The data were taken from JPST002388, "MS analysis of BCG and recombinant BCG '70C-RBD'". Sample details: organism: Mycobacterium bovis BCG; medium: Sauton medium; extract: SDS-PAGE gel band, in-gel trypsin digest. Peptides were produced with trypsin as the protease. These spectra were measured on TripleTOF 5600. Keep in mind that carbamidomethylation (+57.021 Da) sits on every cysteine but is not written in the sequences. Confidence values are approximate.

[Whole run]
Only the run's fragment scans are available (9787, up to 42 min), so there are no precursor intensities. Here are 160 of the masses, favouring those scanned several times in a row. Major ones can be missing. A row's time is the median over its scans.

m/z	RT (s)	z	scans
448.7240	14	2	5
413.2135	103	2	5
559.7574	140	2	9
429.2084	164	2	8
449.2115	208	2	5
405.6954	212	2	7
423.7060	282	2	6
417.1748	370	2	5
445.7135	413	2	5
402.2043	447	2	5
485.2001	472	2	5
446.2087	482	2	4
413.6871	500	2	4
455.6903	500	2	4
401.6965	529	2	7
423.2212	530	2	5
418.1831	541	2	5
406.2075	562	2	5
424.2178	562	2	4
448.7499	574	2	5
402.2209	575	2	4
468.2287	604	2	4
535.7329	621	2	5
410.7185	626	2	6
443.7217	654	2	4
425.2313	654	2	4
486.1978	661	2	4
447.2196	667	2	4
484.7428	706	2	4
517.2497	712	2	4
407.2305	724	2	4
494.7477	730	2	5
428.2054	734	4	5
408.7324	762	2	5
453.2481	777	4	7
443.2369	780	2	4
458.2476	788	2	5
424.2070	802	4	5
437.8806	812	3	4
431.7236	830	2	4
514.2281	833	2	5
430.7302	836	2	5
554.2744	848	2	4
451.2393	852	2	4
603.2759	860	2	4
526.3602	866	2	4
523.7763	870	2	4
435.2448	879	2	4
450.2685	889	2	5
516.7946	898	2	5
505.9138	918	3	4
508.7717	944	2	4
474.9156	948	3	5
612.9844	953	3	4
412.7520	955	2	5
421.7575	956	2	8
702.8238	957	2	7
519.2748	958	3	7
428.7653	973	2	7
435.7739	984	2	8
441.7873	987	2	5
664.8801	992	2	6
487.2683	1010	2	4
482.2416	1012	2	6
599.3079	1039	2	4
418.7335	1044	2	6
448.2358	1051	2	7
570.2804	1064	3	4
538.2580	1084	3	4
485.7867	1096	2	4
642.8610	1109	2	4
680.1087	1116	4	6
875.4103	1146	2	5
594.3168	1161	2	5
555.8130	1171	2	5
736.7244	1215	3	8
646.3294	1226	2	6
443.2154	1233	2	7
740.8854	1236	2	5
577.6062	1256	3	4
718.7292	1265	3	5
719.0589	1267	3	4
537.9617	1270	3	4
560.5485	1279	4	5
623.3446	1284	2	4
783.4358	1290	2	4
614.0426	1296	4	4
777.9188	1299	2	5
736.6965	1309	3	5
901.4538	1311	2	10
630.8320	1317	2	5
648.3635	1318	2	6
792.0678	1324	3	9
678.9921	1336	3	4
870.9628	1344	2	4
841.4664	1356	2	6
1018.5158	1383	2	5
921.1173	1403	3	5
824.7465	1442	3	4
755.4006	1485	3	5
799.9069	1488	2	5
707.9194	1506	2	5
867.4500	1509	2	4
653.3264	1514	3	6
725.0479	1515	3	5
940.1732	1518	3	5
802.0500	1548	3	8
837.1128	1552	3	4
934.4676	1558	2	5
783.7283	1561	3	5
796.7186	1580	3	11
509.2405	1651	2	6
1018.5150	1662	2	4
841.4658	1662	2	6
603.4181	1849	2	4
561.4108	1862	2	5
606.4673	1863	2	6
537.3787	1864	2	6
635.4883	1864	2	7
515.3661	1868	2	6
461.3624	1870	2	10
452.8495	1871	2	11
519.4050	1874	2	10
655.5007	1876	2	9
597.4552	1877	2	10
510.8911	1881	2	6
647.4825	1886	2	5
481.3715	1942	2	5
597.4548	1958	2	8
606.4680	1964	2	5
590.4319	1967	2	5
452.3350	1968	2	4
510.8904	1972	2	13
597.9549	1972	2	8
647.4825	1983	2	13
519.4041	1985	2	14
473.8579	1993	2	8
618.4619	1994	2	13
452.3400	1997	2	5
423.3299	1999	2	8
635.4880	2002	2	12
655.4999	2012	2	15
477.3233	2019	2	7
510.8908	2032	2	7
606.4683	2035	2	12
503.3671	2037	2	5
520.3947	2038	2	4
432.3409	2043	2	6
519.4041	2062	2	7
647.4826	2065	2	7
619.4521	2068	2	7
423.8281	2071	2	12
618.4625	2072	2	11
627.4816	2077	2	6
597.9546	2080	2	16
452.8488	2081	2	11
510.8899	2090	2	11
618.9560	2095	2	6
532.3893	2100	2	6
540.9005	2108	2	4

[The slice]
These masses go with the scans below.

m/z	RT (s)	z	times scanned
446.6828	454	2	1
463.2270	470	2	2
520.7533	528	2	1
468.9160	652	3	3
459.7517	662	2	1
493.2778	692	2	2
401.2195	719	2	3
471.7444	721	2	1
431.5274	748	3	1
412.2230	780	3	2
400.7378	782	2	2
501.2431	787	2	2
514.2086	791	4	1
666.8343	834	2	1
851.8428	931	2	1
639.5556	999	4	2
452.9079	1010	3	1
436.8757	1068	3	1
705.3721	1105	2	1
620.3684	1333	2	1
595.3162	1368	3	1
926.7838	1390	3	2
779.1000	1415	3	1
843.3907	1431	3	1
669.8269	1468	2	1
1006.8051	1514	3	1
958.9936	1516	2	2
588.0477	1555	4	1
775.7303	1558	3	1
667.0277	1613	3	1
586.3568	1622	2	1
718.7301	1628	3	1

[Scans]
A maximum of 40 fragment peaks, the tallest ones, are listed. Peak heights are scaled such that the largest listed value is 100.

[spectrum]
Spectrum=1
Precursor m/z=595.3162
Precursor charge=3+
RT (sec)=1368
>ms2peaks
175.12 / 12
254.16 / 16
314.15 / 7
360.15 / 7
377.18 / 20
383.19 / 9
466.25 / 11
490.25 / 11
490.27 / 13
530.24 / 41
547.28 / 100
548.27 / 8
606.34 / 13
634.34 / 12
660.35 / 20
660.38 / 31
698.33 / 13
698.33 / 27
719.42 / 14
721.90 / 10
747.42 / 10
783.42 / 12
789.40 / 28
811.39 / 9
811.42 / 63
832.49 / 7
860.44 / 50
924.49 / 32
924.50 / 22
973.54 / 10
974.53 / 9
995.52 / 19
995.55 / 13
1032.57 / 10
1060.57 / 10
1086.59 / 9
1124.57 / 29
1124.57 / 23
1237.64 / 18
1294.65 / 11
Top candidate: RPEM[Oxidation]PALLAELGLSDR
Certainty: 0.99
Ion assignments:
ion	m/z
y1	175.12
b2	254.16
b5^2+	314.15
y3-NH3	360.15
y3	377.18
b3	383.19
y4	490.27
b4	530.24
y5	547.28
b6-CH4SO	634.34
y6	660.38
b6	698.33
b7-CH4SO	747.42
a7	783.42
y7	789.40
b7	811.42
y8	860.44
b8	924.50
y9	973.54
b9	995.52
b10-CH4SO	1060.57
y10	1086.59
b10	1124.57
b11	1237.64
b12	1294.65

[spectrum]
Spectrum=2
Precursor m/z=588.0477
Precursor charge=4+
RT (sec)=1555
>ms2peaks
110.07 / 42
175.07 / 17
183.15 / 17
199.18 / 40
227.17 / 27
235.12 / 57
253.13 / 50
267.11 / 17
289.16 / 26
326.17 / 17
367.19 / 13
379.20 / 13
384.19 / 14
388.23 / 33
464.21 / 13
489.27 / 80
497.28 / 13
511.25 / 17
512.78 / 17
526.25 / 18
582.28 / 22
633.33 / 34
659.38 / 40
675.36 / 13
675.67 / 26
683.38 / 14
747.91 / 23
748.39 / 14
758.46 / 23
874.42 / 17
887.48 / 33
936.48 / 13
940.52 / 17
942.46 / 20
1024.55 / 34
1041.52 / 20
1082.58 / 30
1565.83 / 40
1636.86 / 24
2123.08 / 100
Top candidate: DSPLDGQAAEDLLHEVGITVNR
Certainty: 0.99
Ion assignments:
ion	m/z
immonium H	110.07
a2	175.07
int. LL-CO	199.18
int. LL	227.17
int. HE	267.11
y2	289.16
int. PLD	326.17
y3	388.23
y4	489.27
int. PLDGQ	511.25
y9^2+	512.78
int. PLDGQA	582.28
y6	659.38
y12^2+	683.38
y13^2+	747.91
y7	758.46
b17^2+	874.42
y8	887.48
y9	1024.55
y14	1565.83
y15	1636.86

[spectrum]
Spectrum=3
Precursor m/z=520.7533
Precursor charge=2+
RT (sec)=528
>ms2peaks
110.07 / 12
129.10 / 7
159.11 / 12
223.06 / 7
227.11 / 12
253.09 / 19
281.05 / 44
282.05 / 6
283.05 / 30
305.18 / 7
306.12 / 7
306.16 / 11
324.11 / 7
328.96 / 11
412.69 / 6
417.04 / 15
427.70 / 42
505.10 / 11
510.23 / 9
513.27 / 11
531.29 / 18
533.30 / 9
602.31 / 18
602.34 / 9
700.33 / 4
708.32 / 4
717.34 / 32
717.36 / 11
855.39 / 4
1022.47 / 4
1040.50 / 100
Top candidate: SVHDAPEGTK
Certainty: 0.99
Ion assignments:
ion	m/z
immonium H	110.07
y1-H2O	129.10
a2	159.11
y3	305.18
b3-H2O	306.16
y8^2+	427.70
b5	510.23
y5-H2O	513.27
y5	531.29
y6	602.31
y7	717.34
precursor	1040.50

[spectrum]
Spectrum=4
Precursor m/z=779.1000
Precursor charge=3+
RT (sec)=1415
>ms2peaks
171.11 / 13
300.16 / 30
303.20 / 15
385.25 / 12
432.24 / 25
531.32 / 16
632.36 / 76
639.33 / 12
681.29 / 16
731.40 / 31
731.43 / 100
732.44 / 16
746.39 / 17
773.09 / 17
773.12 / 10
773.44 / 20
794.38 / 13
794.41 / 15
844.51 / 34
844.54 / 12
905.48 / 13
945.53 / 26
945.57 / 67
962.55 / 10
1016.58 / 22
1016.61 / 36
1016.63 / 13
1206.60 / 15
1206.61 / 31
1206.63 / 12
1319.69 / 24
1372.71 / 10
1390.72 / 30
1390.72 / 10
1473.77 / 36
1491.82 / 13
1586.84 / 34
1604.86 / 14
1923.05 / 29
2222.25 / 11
Top candidate: LGELLTAHQQDLATLVTVEVGK
Certainty: 0.99
Ion assignments:
ion	m/z
b2	171.11
b3	300.16
y3	303.20
int. ATLV	385.25
y4	432.24
y5	531.32
y6	632.36
y7	731.43
y7 isotope	732.44
b14^2+	746.39
precursor-H2O^3+	773.09
precursor-NH3^3+	773.44
b15-NH3^2+	794.41
y8	844.51
y17^2+	905.48
b9-H2O	945.53
y9	945.57
y10	1016.61
b11	1206.61
b12	1319.69
b13-H2O	1372.71
b13	1390.72
b14-H2O	1473.77
b14	1491.82
b15-H2O	1586.84
b15	1604.86
y18	1923.05
y21	2222.25

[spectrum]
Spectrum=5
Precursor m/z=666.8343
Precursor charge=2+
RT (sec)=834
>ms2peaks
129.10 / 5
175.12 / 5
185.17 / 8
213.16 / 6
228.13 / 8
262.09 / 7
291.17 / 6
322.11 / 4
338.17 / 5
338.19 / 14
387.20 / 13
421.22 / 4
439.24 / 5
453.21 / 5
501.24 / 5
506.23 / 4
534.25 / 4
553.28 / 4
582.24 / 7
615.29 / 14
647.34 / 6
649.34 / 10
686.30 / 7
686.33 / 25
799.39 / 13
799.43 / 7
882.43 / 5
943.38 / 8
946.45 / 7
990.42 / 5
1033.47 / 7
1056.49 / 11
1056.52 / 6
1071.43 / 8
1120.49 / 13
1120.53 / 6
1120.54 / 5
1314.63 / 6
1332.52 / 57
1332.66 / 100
Top candidate: LVSSM[Oxidation]IANNPDR
Certainty: 0.99
Ion assignments:
ion	m/z
y1	175.12
a2	185.17
b2	213.16
int. SSM[Oxidation]	322.11
y3	387.20
y4	501.24
b5	534.25
y5	615.29
b6	647.34
y6	686.33
y7	799.39
y8-CH4SO	882.43
b9	946.45
y9	1033.47
y10-CH4SO	1056.49
y10	1120.49
precursor	1332.66

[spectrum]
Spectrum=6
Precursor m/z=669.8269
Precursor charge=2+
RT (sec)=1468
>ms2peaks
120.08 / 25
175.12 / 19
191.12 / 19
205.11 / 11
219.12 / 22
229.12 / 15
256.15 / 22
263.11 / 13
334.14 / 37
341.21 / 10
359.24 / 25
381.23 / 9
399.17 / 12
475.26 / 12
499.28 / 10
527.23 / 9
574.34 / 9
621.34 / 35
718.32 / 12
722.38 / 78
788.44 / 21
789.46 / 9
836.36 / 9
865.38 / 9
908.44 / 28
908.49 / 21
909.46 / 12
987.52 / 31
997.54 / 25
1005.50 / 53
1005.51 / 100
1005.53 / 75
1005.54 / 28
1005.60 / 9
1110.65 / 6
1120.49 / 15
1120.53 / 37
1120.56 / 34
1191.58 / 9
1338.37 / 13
Top candidate: FADPWTFDLAR
Certainty: 0.99
Ion assignments:
ion	m/z
immonium F	120.08
y1	175.12
a2	191.12
b2	219.12
y2-NH3	229.12
b3	334.14
y3	359.24
int. DPW	399.17
y5	621.34
b6	718.32
y6	722.38
b7	865.38
y7	908.44
y8-H2O	987.52
y8	1005.51
y9	1120.53
y10	1191.58

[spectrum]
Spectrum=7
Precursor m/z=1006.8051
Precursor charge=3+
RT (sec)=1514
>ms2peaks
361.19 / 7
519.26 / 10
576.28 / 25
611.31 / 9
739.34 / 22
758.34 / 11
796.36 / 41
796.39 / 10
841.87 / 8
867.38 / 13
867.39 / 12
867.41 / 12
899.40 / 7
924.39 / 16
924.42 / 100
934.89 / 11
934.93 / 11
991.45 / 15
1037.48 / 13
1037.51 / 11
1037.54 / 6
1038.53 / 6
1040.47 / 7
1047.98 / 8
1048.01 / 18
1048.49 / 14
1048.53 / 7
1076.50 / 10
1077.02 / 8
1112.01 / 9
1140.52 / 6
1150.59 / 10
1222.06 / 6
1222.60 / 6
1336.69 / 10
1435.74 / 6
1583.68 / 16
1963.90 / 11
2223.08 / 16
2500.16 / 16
Top candidate: NHM[Oxidation]IVM[Oxidation]PDADLDQAVDALIGAGYGSAGER
Certainty: 0.99
Ion assignments:
ion	m/z
y3	361.19
y5	519.26
y6	576.28
b5	611.31
y7	739.34
b6	758.34
y8	796.36
b15^2+	841.87
y9	867.39
b16^2+	899.40
y10	924.42
b17^2+	934.93
b18^2+	991.45
y11	1037.51
b19^2+	1048.01
b19^2+ isotope	1048.53
b20^2+	1076.50
b20^2+ isotope	1077.02
b21^2+	1112.01
b22^2+	1140.52
y12	1150.59
b23^2+	1222.06
y14	1336.69
y15	1435.74
b14	1583.68
b18-H2O	1963.90
b21	2223.08
b24	2500.16

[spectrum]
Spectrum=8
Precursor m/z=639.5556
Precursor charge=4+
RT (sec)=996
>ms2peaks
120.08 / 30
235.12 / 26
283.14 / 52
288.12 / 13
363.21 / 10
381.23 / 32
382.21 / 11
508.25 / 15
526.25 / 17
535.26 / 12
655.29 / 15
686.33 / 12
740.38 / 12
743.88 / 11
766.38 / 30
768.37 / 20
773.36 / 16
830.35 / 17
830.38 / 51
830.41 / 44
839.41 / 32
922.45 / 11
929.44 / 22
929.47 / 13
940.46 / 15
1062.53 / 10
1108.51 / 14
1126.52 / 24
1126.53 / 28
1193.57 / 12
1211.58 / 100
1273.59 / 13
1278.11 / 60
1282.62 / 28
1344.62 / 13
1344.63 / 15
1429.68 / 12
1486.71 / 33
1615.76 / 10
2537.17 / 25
Top candidate: LM[Oxidation]AGHELATEGFAPGQVGSSAM[Oxidation]PHK
Certainty: 0.99
Ion assignments:
ion	m/z
immonium F	120.08
int. PH	235.12
int. PGQ	283.14
int. TEG	288.12
y3-H2O	363.21
y3	381.23
int. PGQV	382.21
b5	526.25
b10^2+	535.26
b6	655.29
y6	686.33
a7	740.38
y15^2+	743.88
y8-CH4SO	766.38
b7	768.37
y7	773.36
y8	830.38
b8	839.41
b9-H2O	922.45
y9	929.44
b9	940.46
b11-CH4SO	1062.53
b11-H2O	1108.51
b11	1126.52
y12-H2O	1193.57
y12	1211.58
b12	1273.59
precursor^2+	1278.11
y13	1282.62
b13	1344.63
y14	1429.68
y15	1486.71
y16	1615.76

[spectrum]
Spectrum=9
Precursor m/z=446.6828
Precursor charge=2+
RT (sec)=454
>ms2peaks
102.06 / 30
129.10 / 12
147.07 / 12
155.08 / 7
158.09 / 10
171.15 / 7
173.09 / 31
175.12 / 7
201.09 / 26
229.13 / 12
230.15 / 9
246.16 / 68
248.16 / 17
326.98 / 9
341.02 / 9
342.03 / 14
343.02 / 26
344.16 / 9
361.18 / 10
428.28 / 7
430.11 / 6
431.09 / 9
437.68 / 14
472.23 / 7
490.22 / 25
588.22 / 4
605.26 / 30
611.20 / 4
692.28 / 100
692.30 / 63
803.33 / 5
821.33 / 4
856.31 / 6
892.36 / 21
Top candidate: AESDEDAR
Certainty: 0.90
Ion assignments:
ion	m/z
immonium E	102.06
y1-NH3	158.09
a2	173.09
y1	175.12
b2	201.09
y2-NH3	229.13
y2	246.16
y3-NH3	344.16
y3	361.18
precursor-H2O^2+	437.68
y4-H2O	472.23
y4	490.22
y5-NH3	588.22
y5	605.26
y6	692.28
y7-H2O	803.33
y7	821.33
precursor	892.36

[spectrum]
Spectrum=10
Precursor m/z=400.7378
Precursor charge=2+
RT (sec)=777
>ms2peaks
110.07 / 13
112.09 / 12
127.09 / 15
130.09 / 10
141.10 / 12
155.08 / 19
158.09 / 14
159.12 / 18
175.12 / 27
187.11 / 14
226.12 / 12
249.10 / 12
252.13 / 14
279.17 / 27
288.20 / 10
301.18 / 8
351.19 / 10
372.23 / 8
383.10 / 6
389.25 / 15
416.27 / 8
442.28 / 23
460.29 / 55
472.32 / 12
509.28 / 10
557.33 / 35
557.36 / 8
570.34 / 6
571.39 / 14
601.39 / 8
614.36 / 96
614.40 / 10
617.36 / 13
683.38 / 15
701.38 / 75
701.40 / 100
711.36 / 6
Top candidate: VSGPATLR
Certainty: 0.90
Ion assignments:
ion	m/z
immonium R-NH3	112.09
int. GP-CO	127.09
int. GP	155.08
y1-NH3	158.09
a2	159.12
y1	175.12
b2	187.11
b3-H2O	226.12
y5^2+	279.17
y2	288.20
y7^2+	351.19
y3-NH3	372.23
y3	389.25
y4-H2O	442.28
y4	460.29
y5	557.33
y6	614.36
y7-H2O	683.38
y7	701.40

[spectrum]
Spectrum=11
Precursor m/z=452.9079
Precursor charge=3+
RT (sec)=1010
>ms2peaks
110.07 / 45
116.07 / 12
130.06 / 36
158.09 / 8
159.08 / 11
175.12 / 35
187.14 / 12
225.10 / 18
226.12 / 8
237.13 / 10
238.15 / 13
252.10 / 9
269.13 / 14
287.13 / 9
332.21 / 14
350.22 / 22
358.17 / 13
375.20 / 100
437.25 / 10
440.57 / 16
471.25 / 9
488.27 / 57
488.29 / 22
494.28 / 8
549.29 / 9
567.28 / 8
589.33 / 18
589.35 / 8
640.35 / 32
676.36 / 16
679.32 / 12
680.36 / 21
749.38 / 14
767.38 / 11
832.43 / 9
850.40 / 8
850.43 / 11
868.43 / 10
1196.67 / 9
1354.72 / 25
Top candidate: LVHSGWSTLAER as its M+1 isotope
Certainty: 0.99
Ion assignments:
ion	m/z
immonium H	110.07
y1-NH3	158.09
y1	175.12
int. HS	225.10
int. VH	237.13
y2-NH3	287.13
b3-H2O	332.21
b3	350.22
y3-NH3	358.17
y3	375.20
b4	437.25
y4-NH3	471.25
y4	488.27
b5	494.28
y5	589.33
y6	676.36
b6	680.36
b7-H2O	749.38
b7	767.38
b8-H2O	850.43
b8	868.43

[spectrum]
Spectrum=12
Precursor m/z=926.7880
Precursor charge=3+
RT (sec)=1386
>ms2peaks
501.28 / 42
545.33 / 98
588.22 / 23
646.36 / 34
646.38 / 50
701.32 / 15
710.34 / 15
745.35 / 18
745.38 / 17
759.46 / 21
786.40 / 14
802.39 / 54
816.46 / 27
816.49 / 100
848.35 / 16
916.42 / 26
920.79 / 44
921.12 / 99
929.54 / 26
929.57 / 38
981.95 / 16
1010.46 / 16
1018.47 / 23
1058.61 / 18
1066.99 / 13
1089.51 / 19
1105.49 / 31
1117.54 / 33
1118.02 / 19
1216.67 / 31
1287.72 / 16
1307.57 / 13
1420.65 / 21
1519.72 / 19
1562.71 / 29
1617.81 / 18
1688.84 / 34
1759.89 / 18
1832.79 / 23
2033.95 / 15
Top candidate: SGDEAQLM[Oxidation]TGVTGDLAGTELGLTPSLTK
Certainty: 0.90
Ion assignments:
ion	m/z
y5	545.33
b6	588.22
y6	646.38
b7	701.32
y7	759.46
y8	816.49
b8	848.35
precursor-H2O^3+	920.79
precursor-NH3^3+	921.12
y9	929.57
y10	1058.61
b11	1105.49
y12	1216.67
y13	1287.72
b16	1562.71
b19-NH3	1832.79

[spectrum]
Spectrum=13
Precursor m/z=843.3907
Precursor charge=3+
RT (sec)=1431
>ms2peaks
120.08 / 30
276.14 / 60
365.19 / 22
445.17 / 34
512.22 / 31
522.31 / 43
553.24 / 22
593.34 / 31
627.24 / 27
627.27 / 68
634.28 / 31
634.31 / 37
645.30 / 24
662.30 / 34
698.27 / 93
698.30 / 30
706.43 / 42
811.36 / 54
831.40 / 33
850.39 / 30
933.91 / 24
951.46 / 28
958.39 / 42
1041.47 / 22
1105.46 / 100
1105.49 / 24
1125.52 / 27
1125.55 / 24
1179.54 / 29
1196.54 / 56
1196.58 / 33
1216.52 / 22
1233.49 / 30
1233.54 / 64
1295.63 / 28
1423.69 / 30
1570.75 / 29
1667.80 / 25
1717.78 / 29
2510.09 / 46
Top candidate: QFGESISTFQAVQFM[Oxidation]LADM[Dioxidation]AMK
Certainty: 0.45
Other possibilities: QFGESISTFQAVQFM[Oxidation]LADMAM[Dioxidation]K, 0.40
Localization is not certain.
Ion assignments, taking the likeliest candidate:
ion	m/z
immonium F	120.08
b2	276.14
b4-NH3	445.17
y4	512.22
y9^2+	553.24
y5	627.24
a6	634.31
b6-NH3	645.30
b6	662.30
y6	698.27
y7	811.36
y14-NH3^2+	831.40
b8	850.39
y16^2+	933.91
y8	958.39
y9-CH4SO	1041.47
y9	1105.46
b10	1125.52
b11-NH3	1179.54
b11	1196.54
y10-NH3	1216.52
y10	1233.54
b12	1295.63
b13	1423.69
b14	1570.75
b15	1717.78

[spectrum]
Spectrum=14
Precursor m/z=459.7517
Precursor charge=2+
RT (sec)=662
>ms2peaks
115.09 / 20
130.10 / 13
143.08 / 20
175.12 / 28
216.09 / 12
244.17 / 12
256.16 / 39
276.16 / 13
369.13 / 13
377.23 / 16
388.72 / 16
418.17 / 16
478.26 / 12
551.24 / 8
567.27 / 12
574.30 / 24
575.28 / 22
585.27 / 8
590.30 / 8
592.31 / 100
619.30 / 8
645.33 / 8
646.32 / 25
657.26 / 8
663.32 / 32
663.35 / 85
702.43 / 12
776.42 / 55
Top candidate: AALANTTTR
Certainty: 0.99
Ion assignments:
ion	m/z
a2	115.09
b2	143.08
y1	175.12
int. NT	216.09
b3	256.16
y2	276.16
y7^2+	388.72
y4	478.26
y5-H2O	574.30
y5-NH3	575.28
y5	592.31
y6-H2O	645.33
y6-NH3	646.32
y6	663.35
y7	776.42

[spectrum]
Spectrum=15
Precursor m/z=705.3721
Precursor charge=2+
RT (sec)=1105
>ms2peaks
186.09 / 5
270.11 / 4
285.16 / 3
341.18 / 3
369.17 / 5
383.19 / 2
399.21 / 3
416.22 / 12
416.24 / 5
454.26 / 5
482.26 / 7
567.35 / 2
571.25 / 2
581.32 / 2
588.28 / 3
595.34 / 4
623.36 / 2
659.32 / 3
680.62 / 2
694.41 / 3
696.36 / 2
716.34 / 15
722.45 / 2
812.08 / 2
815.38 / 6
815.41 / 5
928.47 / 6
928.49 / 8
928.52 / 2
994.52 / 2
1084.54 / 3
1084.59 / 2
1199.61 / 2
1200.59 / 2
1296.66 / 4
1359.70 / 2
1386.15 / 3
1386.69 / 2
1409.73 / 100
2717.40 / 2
Top candidate: LPDGVLVGAGDGPSR
Certainty: 0.99
Ion assignments:
ion	m/z
int. GAG	186.09
int. PDG	270.11
int. VGAG	285.16
y3-H2O	341.18
int. PDGV	369.17
b4	383.19
y4-NH3	399.21
y4	416.22
a5	454.26
b5	482.26
a6	567.35
y6-NH3	571.25
y6	588.28
b6	595.34
y7	659.32
b7	694.41
precursor-H2O^2+	696.36
y8	716.34
y9	815.41
y10	928.49
b11	994.52
y12	1084.59
y13	1199.61
y14	1296.66
precursor	1409.73

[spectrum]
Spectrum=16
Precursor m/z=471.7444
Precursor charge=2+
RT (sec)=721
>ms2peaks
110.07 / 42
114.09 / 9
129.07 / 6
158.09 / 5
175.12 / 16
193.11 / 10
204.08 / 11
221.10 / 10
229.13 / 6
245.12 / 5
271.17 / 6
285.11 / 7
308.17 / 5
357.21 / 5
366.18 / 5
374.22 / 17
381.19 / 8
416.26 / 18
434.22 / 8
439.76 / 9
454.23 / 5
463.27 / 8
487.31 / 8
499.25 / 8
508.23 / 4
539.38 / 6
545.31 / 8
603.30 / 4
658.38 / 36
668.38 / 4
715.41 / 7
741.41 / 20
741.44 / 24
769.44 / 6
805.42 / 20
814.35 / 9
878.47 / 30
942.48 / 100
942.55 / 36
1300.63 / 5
Top candidate: HM[Oxidation]LEQLR
Certainty: 0.99
Ion assignments:
ion	m/z
immonium H	110.07
y1-NH3	158.09
y1	175.12
b2-CH4SO	221.10
y2-NH3	271.17
b2	285.11
y3	416.26
y4	545.31
y5	658.38
y6	805.42
precursor	942.48

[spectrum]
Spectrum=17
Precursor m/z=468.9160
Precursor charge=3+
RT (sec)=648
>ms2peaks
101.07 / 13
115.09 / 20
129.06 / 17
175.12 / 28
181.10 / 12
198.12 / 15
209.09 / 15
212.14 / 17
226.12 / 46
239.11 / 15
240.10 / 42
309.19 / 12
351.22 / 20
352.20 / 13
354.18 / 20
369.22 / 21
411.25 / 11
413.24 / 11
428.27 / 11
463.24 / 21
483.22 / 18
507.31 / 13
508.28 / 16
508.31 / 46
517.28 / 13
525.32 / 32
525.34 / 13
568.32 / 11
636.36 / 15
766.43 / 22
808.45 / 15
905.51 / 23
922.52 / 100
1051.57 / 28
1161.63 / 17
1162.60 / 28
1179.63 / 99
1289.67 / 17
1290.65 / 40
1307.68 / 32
Top candidate: PQQEPTAQPPRR
Certainty: 0.99
Ion assignments:
ion	m/z
immonium Q	101.07
y1	175.12
a2	198.12
b2-NH3	209.09
b2	226.12
int. PPR	351.22
b3	354.18
y3-NH3	411.25
y7^2+	413.24
y3	428.27
precursor-NH3^3+	463.24
b4	483.22
y4-NH3	508.31
y9-H2O^2+	517.28
y4	525.32
y5-NH3	636.36
y7-NH3	808.45
y8-NH3	905.51
y8	922.52
y9	1051.57
y10-H2O	1161.63
y10-NH3	1162.60
y10	1179.63
y11-H2O	1289.67
y11-NH3	1290.65
y11	1307.68

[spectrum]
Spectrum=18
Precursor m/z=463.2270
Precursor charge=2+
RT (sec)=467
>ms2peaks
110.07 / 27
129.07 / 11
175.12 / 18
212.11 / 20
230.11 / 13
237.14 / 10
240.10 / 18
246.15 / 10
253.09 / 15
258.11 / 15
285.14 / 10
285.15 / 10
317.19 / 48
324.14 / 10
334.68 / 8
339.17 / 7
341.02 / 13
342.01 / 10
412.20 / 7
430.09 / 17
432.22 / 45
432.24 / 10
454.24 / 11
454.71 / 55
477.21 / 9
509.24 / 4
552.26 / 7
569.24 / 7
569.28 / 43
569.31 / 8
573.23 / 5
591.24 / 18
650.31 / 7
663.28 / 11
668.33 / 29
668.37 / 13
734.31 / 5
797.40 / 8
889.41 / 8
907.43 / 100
Top candidate: QEVHDAAR
Certainty: 0.99
Ion assignments:
ion	m/z
immonium H	110.07
y1	175.12
a2	230.11
int. VH	237.14
b2-H2O	240.10
y2	246.15
int. HD	253.09
b2	258.11
y5^2+	285.14
y3	317.19
y6^2+	334.68
b3-H2O	339.17
y4	432.22
precursor-H2O^2+	454.24
precursor-NH3^2+	454.71
b4-NH3	477.21
y5-NH3	552.26
y5	569.28
b5-H2O	591.24
b6-NH3	663.28
y6	668.33
b7-NH3	734.31
y7	797.40

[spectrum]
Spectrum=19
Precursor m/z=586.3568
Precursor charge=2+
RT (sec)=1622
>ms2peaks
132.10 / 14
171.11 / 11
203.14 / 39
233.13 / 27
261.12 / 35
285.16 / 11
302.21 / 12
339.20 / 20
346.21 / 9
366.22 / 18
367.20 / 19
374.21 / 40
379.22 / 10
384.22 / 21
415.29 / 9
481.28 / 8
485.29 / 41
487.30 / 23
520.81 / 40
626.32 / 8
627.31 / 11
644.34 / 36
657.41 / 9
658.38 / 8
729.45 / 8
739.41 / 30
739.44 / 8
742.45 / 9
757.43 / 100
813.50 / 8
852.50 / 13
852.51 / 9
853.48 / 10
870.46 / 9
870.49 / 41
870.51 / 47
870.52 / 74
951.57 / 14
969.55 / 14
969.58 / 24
Top candidate: QVGVPYILVAL
Certainty: 0.99
Ion assignments:
ion	m/z
y1	132.10
int. VA	171.11
y2	203.14
int. PY-CO	233.13
int. PY	261.12
b3	285.16
y3	302.21
b4-H2O	366.22
b4-NH3	367.20
int. PYI	374.21
b4	384.22
y4	415.29
b5	481.28
int. PYIL	487.30
b6-H2O	626.32
b6-NH3	627.31
b6	644.34
b7-H2O	739.41
b7	757.43
b8-H2O	852.50
b8-NH3	853.48
b8	870.51
b9-H2O	951.57
b9	969.58

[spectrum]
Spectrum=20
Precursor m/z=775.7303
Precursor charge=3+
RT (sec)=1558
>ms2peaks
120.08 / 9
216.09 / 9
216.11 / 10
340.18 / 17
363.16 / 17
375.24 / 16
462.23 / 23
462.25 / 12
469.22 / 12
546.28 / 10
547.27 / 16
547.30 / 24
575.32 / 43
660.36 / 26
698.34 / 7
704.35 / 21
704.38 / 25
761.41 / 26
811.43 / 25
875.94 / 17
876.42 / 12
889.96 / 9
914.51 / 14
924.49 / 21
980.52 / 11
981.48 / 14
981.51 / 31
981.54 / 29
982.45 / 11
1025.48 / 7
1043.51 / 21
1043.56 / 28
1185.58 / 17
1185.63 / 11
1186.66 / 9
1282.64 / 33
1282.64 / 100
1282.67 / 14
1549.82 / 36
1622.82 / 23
Top candidate: SQFVIEPLEPGFGYTLGN[Deamidated]SLR
Certainty: 0.98
Ion assignments:
ion	m/z
immonium F	120.08
b2	216.09
int. IEP	340.18
b3	363.16
y3	375.24
b4	462.23
int. EPLE	469.22
y5	547.30
b5	575.32
y6	660.36
b6	704.35
y7	761.41
y15^2+	811.43
y16^2+	875.94
b8	914.51
y8	924.49
y9	981.51
b9	1043.56
y11	1185.58
y12	1282.64

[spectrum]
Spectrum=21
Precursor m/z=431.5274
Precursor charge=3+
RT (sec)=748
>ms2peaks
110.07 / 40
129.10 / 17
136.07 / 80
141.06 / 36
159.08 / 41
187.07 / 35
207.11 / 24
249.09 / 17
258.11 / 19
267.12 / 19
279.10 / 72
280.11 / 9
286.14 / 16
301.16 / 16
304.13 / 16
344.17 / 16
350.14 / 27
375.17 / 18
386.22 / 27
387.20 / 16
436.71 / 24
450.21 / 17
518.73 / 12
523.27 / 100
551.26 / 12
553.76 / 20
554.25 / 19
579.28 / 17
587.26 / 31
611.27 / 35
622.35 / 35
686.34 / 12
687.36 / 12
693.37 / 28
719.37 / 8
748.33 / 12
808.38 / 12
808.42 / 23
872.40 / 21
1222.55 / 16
Top candidate: ADAYDAVHQM[Oxidation]R
Certainty: 0.99
Ion assignments:
ion	m/z
immonium H	110.07
immonium Y	136.07
a2	159.08
b2	187.07
b3	258.11
int. DAV	286.14
int. DAY	350.14
y3-CH4SO	386.22
y7^2+	436.71
y3	450.21
y4-CH4SO	523.27
y9^2+	553.76
y4	587.26
y10^2+	611.27
y5	686.34
y6-CH4SO	693.37
y7	872.40

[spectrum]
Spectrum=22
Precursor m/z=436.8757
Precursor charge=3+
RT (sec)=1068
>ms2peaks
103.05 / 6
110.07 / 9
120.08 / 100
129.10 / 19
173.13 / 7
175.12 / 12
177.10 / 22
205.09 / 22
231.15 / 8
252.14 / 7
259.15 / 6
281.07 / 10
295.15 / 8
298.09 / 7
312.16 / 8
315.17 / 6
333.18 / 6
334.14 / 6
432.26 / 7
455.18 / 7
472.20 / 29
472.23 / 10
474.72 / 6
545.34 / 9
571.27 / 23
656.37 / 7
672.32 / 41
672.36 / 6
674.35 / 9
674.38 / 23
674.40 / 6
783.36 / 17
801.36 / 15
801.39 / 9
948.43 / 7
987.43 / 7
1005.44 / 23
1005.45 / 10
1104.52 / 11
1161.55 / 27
Top candidate: FGVGFETVCHR
Certainty: 0.99
Ion assignments:
ion	m/z
immonium H	110.07
immonium F	120.08
y1	175.12
a2	177.10
b2	205.09
y2-NH3	295.15
int. CH	298.09
int. GFE	334.14
y3-NH3	455.18
y3	472.20
y7^2+	474.72
y4	571.27
y5	672.32
y6-H2O	783.36
y6	801.36
y7	948.43
y8-H2O	987.43
y8	1005.45
y9	1104.52
y10	1161.55

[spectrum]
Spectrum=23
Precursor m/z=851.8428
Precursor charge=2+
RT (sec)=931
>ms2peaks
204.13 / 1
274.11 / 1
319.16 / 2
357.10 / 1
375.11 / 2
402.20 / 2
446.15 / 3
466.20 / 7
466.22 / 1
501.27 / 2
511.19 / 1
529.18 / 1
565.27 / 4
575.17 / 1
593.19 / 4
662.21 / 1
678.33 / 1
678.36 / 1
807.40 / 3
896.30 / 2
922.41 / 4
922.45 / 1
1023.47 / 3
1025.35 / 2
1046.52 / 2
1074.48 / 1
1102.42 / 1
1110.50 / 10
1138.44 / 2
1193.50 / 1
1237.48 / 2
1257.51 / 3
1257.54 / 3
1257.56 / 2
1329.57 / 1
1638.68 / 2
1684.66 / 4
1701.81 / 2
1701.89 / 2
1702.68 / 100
Top candidate: DGSDAM[Oxidation]STDELVM[Oxidation]DGK
Certainty: 0.99
Ion assignments:
ion	m/z
y2	204.13
int. SDA	274.11
y3	319.16
b4-H2O	357.10
b4	375.11
y4-CH4SO	402.20
b5	446.15
y4	466.20
y5-CH4SO	501.27
y5	565.27
b6-H2O	575.17
b6	593.19
b7-H2O	662.21
y6	678.36
y7	807.40
b9	896.30
y8	922.41
y9	1023.47
b10	1025.35
y10	1110.50
b11	1138.44
b12	1237.48
y11	1257.54
precursor	1702.68

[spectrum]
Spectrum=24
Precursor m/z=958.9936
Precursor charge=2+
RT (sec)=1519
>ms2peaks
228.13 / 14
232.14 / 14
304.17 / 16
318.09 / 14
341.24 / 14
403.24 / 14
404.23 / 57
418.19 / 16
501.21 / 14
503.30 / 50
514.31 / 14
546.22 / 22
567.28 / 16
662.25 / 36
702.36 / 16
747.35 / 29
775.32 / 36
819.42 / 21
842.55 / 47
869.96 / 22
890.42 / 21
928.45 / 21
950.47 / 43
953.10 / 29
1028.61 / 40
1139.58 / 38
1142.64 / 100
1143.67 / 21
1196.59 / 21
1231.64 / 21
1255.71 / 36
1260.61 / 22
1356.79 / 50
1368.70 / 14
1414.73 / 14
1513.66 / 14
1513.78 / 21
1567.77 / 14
Top candidate: LDDGCTINADLLLVATGR
Certainty: 0.90
Ion assignments:
ion	m/z
int. IN	228.13
y2	232.14
y4	404.23
y5	503.30
b6	662.25
b7	775.32
y8	842.55
precursor-NH3^2+	950.47
y10	1028.61
y11	1142.64
y12	1255.71
y13	1356.79
b13	1414.73
b14	1513.78
b15-NH3	1567.77

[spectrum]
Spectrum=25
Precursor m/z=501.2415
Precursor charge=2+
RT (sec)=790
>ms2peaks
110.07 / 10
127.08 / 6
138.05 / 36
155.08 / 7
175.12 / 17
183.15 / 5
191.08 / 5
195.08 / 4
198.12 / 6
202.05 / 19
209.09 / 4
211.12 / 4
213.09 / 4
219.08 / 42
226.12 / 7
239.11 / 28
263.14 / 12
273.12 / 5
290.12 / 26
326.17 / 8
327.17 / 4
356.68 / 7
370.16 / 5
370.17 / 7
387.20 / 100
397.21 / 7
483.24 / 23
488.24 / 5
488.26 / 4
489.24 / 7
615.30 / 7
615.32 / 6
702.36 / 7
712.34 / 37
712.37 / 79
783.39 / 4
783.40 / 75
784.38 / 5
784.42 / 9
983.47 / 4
Top candidate: AM[Oxidation]APLDPDR
Certainty: 0.99
Ion assignments:
ion	m/z
b2-CH4SO	155.08
y1	175.12
a2	191.08
int. DP	213.09
b2	219.08
b3-CH4SO	226.12
y2-NH3	273.12
b3	290.12
int. PLD	326.17
y6^2+	356.68
y3-NH3	370.17
y3	387.20
int. APLD	397.21
b6	615.30
b7	712.34
y6	712.37
y7	783.40
y7 isotope	784.42

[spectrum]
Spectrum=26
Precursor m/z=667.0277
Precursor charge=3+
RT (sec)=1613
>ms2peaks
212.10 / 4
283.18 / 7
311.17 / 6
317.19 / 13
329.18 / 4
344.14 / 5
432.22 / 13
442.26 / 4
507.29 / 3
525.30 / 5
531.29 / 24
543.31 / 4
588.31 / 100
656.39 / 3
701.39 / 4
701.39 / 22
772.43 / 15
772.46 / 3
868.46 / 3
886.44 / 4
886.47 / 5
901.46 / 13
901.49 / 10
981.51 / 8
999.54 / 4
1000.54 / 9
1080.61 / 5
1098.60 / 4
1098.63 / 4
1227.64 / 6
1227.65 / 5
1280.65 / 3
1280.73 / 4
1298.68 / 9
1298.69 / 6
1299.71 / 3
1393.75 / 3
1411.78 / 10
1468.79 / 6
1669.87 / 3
Top candidate: AGTVLTLDDLVEAIGVDAAR
Certainty: 0.99
Ion assignments:
ion	m/z
b3-H2O	212.10
b4-H2O	311.17
y3	317.19
b4	329.18
int. LDD	344.14
y4	432.22
b5	442.26
b6-H2O	525.30
y5	531.29
b6	543.31
y6	588.31
b7	656.39
y7	701.39
y8	772.43
b9-H2O	868.46
b9	886.47
y9	901.46
b10-H2O	981.51
b10	999.54
y10	1000.54
b11-H2O	1080.61
b11	1098.60
b12	1227.65
b13-H2O	1280.65
b13	1298.68
b14-H2O	1393.75
b14	1411.78
b15	1468.79

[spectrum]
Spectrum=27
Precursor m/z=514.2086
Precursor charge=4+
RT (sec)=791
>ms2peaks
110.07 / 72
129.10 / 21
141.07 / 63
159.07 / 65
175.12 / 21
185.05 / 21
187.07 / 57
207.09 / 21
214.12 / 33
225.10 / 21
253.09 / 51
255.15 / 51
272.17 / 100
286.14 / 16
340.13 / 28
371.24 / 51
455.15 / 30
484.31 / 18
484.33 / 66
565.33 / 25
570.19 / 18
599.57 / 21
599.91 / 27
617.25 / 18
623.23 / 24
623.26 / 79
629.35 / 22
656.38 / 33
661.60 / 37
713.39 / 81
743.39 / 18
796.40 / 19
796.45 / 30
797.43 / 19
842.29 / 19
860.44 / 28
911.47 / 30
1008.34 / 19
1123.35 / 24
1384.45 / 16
Top candidate: ADADDDHSDHDM[Oxidation]GGDIVPR
Certainty: 0.99
Ion assignments:
ion	m/z
immonium H	110.07
a2	159.07
y1	175.12
b2	187.07
int. HS-H2O	207.09
int. HS	225.10
int. DH	253.09
y2-NH3	255.15
y2	272.17
int. GDI	286.14
int. DHS	340.13
y3	371.24
int. DDHS	455.15
y4	484.33
y16^3+	599.57
y16^3+ isotope	599.91
y17^3+	623.26
y6	656.38
y18^3+	661.60
y7	713.39
b16^2+	842.29
y8	860.44
y9-CH4SO	911.47

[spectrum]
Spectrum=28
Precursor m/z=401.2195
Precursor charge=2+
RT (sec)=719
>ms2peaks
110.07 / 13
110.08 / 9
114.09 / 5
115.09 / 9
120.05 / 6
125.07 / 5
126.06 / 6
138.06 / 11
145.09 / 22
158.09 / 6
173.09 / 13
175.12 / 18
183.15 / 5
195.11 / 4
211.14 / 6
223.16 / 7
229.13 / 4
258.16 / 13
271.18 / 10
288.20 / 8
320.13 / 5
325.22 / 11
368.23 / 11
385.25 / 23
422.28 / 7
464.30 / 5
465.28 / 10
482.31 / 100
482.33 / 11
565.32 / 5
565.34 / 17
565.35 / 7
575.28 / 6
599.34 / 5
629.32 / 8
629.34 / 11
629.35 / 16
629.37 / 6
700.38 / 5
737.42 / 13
Top candidate: TAM[Oxidation]PPLR
Certainty: 0.99
Ion assignments:
ion	m/z
a2	145.09
y1-NH3	158.09
b2	173.09
y1	175.12
int. PL-CO	183.15
int. PL	211.14
y2-NH3	271.18
y2	288.20
b3	320.13
y3-NH3	368.23
y3	385.25
y4-H2O	464.30
y4-NH3	465.28
y4	482.31
y5-CH4SO	565.34
y5	629.34
y6	700.38

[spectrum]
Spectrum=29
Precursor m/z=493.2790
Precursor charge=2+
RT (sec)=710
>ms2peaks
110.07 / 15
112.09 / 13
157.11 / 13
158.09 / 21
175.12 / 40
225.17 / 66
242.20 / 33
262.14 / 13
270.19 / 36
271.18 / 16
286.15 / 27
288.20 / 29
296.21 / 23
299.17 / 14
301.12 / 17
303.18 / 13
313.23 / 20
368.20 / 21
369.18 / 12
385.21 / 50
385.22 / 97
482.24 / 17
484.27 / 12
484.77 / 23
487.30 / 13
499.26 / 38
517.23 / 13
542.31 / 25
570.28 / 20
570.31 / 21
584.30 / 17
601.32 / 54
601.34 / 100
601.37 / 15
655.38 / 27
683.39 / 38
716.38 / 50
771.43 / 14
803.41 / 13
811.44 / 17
Top candidate: RIN[Deamidated]NALQR
Certainty: 0.95
Ion assignments:
ion	m/z
immonium R-NH3	112.09
y1-H2O	157.11
y1-NH3	158.09
y1	175.12
a2	242.20
b2	270.19
y2-NH3	286.15
int. NAL	299.17
int. N[Deamidated]NA	301.12
y2	303.18
b3-NH3	368.20
b3	385.22
b4-NH3	482.24
precursor-H2O^2+	484.27
precursor-NH3^2+	484.77
y4	487.30
b4	499.26
a5	542.31
b5	570.31
y5-NH3	584.30
y5	601.34
a6	655.38
b6	683.39
y6	716.38
b7	811.44

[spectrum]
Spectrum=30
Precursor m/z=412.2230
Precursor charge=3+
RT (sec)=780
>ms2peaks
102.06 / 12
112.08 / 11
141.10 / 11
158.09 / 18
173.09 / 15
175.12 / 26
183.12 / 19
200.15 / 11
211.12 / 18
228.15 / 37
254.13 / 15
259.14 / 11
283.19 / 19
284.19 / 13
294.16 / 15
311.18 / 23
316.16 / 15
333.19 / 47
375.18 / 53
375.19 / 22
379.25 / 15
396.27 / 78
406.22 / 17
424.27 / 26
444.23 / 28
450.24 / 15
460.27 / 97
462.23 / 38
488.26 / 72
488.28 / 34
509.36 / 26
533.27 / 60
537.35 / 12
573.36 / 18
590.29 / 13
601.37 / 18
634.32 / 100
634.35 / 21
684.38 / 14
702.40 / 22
Top candidate: RAM[Oxidation]ILTAEGTR
Certainty: 0.99
Ion assignments:
ion	m/z
immonium E	102.06
immonium R-NH3	112.08
y1-NH3	158.09
int. TA	173.09
y1	175.12
a2	200.15
b2-NH3	211.12
b2	228.15
y2-NH3	259.14
b3-CH4SO	311.18
y3-NH3	316.16
y3	333.19
b3	375.18
precursor-H2O^3+	406.22
b4-CH4SO	424.27
y4-H2O	444.23
a4	460.27
y4	462.23
b4	488.26
y5	533.27
b5-CH4SO	537.35
a5	573.36
b5	601.37
y6	634.32
b6-H2O	684.38
b6	702.40

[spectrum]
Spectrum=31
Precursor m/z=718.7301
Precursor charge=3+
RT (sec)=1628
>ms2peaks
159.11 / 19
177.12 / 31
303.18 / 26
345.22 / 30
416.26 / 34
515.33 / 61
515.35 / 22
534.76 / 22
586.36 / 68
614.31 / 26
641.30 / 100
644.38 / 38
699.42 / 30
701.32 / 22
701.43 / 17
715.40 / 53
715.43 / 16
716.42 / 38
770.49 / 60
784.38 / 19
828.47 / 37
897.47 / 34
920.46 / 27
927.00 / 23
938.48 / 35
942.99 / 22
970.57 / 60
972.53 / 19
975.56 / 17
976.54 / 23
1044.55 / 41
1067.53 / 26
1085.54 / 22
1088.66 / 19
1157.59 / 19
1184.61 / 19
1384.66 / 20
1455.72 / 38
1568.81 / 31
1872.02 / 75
Top candidate: AHFDGLPVTFVAEAIAVLGAR
Certainty: 0.99
Ion assignments:
ion	m/z
y3	303.18
y4	416.26
y5	515.33
y6	586.36
b6	641.30
y8	770.49
b9-H2O	920.46
b9	938.48
y10	970.57
b10-H2O	1067.53
b10	1085.54
b11	1184.61
b13	1384.66
b14	1455.72
b15	1568.81

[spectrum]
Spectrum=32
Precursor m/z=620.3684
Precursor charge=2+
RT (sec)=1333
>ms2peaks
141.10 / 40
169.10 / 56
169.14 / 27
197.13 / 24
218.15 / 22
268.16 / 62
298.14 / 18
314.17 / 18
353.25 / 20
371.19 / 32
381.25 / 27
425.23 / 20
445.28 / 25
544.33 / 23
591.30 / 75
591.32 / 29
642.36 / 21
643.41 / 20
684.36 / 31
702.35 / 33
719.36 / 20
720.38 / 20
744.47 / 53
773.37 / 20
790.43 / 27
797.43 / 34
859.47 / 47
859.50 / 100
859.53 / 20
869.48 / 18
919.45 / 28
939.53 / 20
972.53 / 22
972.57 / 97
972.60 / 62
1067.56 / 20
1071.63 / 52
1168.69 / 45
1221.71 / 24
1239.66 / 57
Top candidate: APVIDTVVNLAK
Certainty: 0.99
Ion assignments:
ion	m/z
a2	141.10
b2	169.10
int. PV-CO	169.14
int. PV	197.13
y2	218.15
b3	268.16
a4	353.25
b4	381.25
int. PVID	425.23
y4	445.28
y5	544.33
y6	643.41
y7	744.47
y8	859.50
y9	972.57
y10	1071.63
y11	1168.69

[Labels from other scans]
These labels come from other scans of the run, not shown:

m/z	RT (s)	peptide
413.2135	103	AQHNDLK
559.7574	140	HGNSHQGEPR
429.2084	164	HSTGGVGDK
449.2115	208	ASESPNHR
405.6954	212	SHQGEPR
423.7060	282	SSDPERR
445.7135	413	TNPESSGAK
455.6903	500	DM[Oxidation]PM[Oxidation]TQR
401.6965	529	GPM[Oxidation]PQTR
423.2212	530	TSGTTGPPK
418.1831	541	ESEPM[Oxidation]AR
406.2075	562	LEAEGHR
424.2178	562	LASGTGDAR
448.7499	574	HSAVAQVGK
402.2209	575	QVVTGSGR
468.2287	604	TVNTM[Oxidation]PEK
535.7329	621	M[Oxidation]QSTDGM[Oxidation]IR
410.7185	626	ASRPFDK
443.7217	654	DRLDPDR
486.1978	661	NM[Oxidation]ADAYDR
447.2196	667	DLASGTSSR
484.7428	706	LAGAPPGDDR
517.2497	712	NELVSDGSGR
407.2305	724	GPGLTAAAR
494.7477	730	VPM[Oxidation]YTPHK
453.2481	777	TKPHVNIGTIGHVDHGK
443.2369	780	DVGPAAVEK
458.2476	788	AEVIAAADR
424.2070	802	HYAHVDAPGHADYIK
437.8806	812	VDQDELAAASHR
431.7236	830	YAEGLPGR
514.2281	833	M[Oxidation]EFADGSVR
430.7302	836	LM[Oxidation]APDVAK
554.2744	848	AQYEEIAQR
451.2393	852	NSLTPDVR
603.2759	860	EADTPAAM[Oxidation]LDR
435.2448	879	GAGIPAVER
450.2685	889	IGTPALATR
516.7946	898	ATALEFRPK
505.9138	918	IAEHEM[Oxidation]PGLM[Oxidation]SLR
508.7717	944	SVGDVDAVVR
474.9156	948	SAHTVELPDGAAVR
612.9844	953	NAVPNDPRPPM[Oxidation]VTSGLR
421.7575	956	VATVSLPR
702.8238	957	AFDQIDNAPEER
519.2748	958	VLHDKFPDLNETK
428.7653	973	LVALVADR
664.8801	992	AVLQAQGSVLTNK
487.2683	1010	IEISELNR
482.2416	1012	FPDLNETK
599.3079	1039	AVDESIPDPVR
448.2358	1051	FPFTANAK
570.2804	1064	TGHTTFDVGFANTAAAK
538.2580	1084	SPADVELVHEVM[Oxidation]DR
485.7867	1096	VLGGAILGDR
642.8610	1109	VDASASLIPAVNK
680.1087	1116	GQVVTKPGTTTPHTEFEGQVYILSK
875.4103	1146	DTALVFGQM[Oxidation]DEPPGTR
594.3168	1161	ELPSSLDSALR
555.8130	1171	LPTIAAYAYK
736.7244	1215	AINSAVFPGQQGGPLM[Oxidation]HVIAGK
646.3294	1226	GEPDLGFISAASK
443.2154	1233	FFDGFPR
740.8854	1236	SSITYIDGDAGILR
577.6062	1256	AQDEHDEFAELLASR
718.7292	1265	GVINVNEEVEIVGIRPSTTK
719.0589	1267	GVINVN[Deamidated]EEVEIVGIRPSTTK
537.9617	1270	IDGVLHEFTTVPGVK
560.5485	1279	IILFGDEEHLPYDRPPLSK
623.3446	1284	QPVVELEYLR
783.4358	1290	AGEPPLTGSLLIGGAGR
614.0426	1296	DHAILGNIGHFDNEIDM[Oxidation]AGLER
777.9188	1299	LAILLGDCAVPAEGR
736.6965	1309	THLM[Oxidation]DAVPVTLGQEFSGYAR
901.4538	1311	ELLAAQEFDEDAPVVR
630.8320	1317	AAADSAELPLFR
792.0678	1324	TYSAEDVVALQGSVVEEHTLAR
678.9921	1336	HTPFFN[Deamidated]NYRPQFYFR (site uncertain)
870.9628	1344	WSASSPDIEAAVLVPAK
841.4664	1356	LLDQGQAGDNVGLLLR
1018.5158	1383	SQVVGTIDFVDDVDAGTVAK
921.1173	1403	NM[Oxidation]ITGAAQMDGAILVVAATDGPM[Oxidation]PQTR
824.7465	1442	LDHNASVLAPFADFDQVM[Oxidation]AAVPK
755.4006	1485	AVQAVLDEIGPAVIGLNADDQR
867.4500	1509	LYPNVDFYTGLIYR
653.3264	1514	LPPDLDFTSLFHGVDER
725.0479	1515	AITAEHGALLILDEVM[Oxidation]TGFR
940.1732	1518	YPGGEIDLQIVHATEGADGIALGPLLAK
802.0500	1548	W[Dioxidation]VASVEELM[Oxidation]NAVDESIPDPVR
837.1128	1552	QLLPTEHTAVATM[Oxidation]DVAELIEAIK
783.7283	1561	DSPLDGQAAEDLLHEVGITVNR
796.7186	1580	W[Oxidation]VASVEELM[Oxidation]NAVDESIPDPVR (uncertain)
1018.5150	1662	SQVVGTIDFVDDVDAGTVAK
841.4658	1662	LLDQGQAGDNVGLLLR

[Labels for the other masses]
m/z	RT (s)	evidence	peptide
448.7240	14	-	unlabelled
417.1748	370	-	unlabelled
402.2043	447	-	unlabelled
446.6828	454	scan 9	AESDEDAR
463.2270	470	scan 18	QEVHDAAR
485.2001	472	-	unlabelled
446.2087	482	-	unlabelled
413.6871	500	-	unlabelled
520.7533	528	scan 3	SVHDAPEGTK
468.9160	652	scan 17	PQQEPTAQPPRR
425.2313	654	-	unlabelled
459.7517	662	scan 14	AALANTTTR
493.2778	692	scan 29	RIN[Deamidated]NALQR
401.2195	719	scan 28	TAM[Oxidation]PPLR
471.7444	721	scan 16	HM[Oxidation]LEQLR
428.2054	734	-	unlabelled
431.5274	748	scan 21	ADAYDAVHQM[Oxidation]R
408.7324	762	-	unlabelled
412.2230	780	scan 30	RAM[Oxidation]ILTAEGTR
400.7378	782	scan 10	VSGPATLR
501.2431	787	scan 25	AM[Oxidation]APLDPDR
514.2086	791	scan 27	ADADDDHSDHDM[Oxidation]GGDIVPR
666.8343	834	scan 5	LVSSM[Oxidation]IANNPDR
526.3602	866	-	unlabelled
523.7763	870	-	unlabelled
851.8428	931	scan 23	DGSDAM[Oxidation]STDELVM[Oxidation]DGK
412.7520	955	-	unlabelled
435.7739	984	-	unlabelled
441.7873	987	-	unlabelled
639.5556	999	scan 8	LM[Oxidation]AGHELATEGFAPGQVGSSAM[Oxidation]PHK
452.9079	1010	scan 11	LVHSGWSTLAER as its M+1 isotope
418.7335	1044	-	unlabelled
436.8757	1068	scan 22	FGVGFETVCHR
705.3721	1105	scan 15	LPDGVLVGAGDGPSR
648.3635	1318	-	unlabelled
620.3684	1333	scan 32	APVIDTVVNLAK
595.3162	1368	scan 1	RPEM[Oxidation]PALLAELGLSDR
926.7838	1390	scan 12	SGDEAQLM[Oxidation]TGVTGDLAGTELGLTPSLTK
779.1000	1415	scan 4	LGELLTAHQQDLATLVTVEVGK
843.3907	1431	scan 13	QFGESISTFQAVQFM[Oxidation]LADM[Dioxidation]AMK (site uncertain)
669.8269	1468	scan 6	FADPWTFDLAR
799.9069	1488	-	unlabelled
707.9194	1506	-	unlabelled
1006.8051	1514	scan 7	NHM[Oxidation]IVM[Oxidation]PDADLDQAVDALIGAGYGSAGER
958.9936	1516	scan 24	LDDGCTINADLLLVATGR
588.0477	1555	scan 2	DSPLDGQAAEDLLHEVGITVNR
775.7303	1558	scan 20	SQFVIEPLEPGFGYTLGN[Deamidated]SLR
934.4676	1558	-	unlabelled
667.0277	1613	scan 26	AGTVLTLDDLVEAIGVDAAR
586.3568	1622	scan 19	QVGVPYILVAL
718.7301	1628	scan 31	AHFDGLPVTFVAEAIAVLGAR
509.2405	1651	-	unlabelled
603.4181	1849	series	probably an ethoxylated polymer, in a series 44.026 Da apart in neutral mass
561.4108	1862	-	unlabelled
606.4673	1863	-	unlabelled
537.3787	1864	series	probably an ethoxylated polymer, in a series 44.026 Da apart in neutral mass
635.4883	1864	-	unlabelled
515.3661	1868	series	probably an ethoxylated polymer, in a series 44.026 Da apart in neutral mass
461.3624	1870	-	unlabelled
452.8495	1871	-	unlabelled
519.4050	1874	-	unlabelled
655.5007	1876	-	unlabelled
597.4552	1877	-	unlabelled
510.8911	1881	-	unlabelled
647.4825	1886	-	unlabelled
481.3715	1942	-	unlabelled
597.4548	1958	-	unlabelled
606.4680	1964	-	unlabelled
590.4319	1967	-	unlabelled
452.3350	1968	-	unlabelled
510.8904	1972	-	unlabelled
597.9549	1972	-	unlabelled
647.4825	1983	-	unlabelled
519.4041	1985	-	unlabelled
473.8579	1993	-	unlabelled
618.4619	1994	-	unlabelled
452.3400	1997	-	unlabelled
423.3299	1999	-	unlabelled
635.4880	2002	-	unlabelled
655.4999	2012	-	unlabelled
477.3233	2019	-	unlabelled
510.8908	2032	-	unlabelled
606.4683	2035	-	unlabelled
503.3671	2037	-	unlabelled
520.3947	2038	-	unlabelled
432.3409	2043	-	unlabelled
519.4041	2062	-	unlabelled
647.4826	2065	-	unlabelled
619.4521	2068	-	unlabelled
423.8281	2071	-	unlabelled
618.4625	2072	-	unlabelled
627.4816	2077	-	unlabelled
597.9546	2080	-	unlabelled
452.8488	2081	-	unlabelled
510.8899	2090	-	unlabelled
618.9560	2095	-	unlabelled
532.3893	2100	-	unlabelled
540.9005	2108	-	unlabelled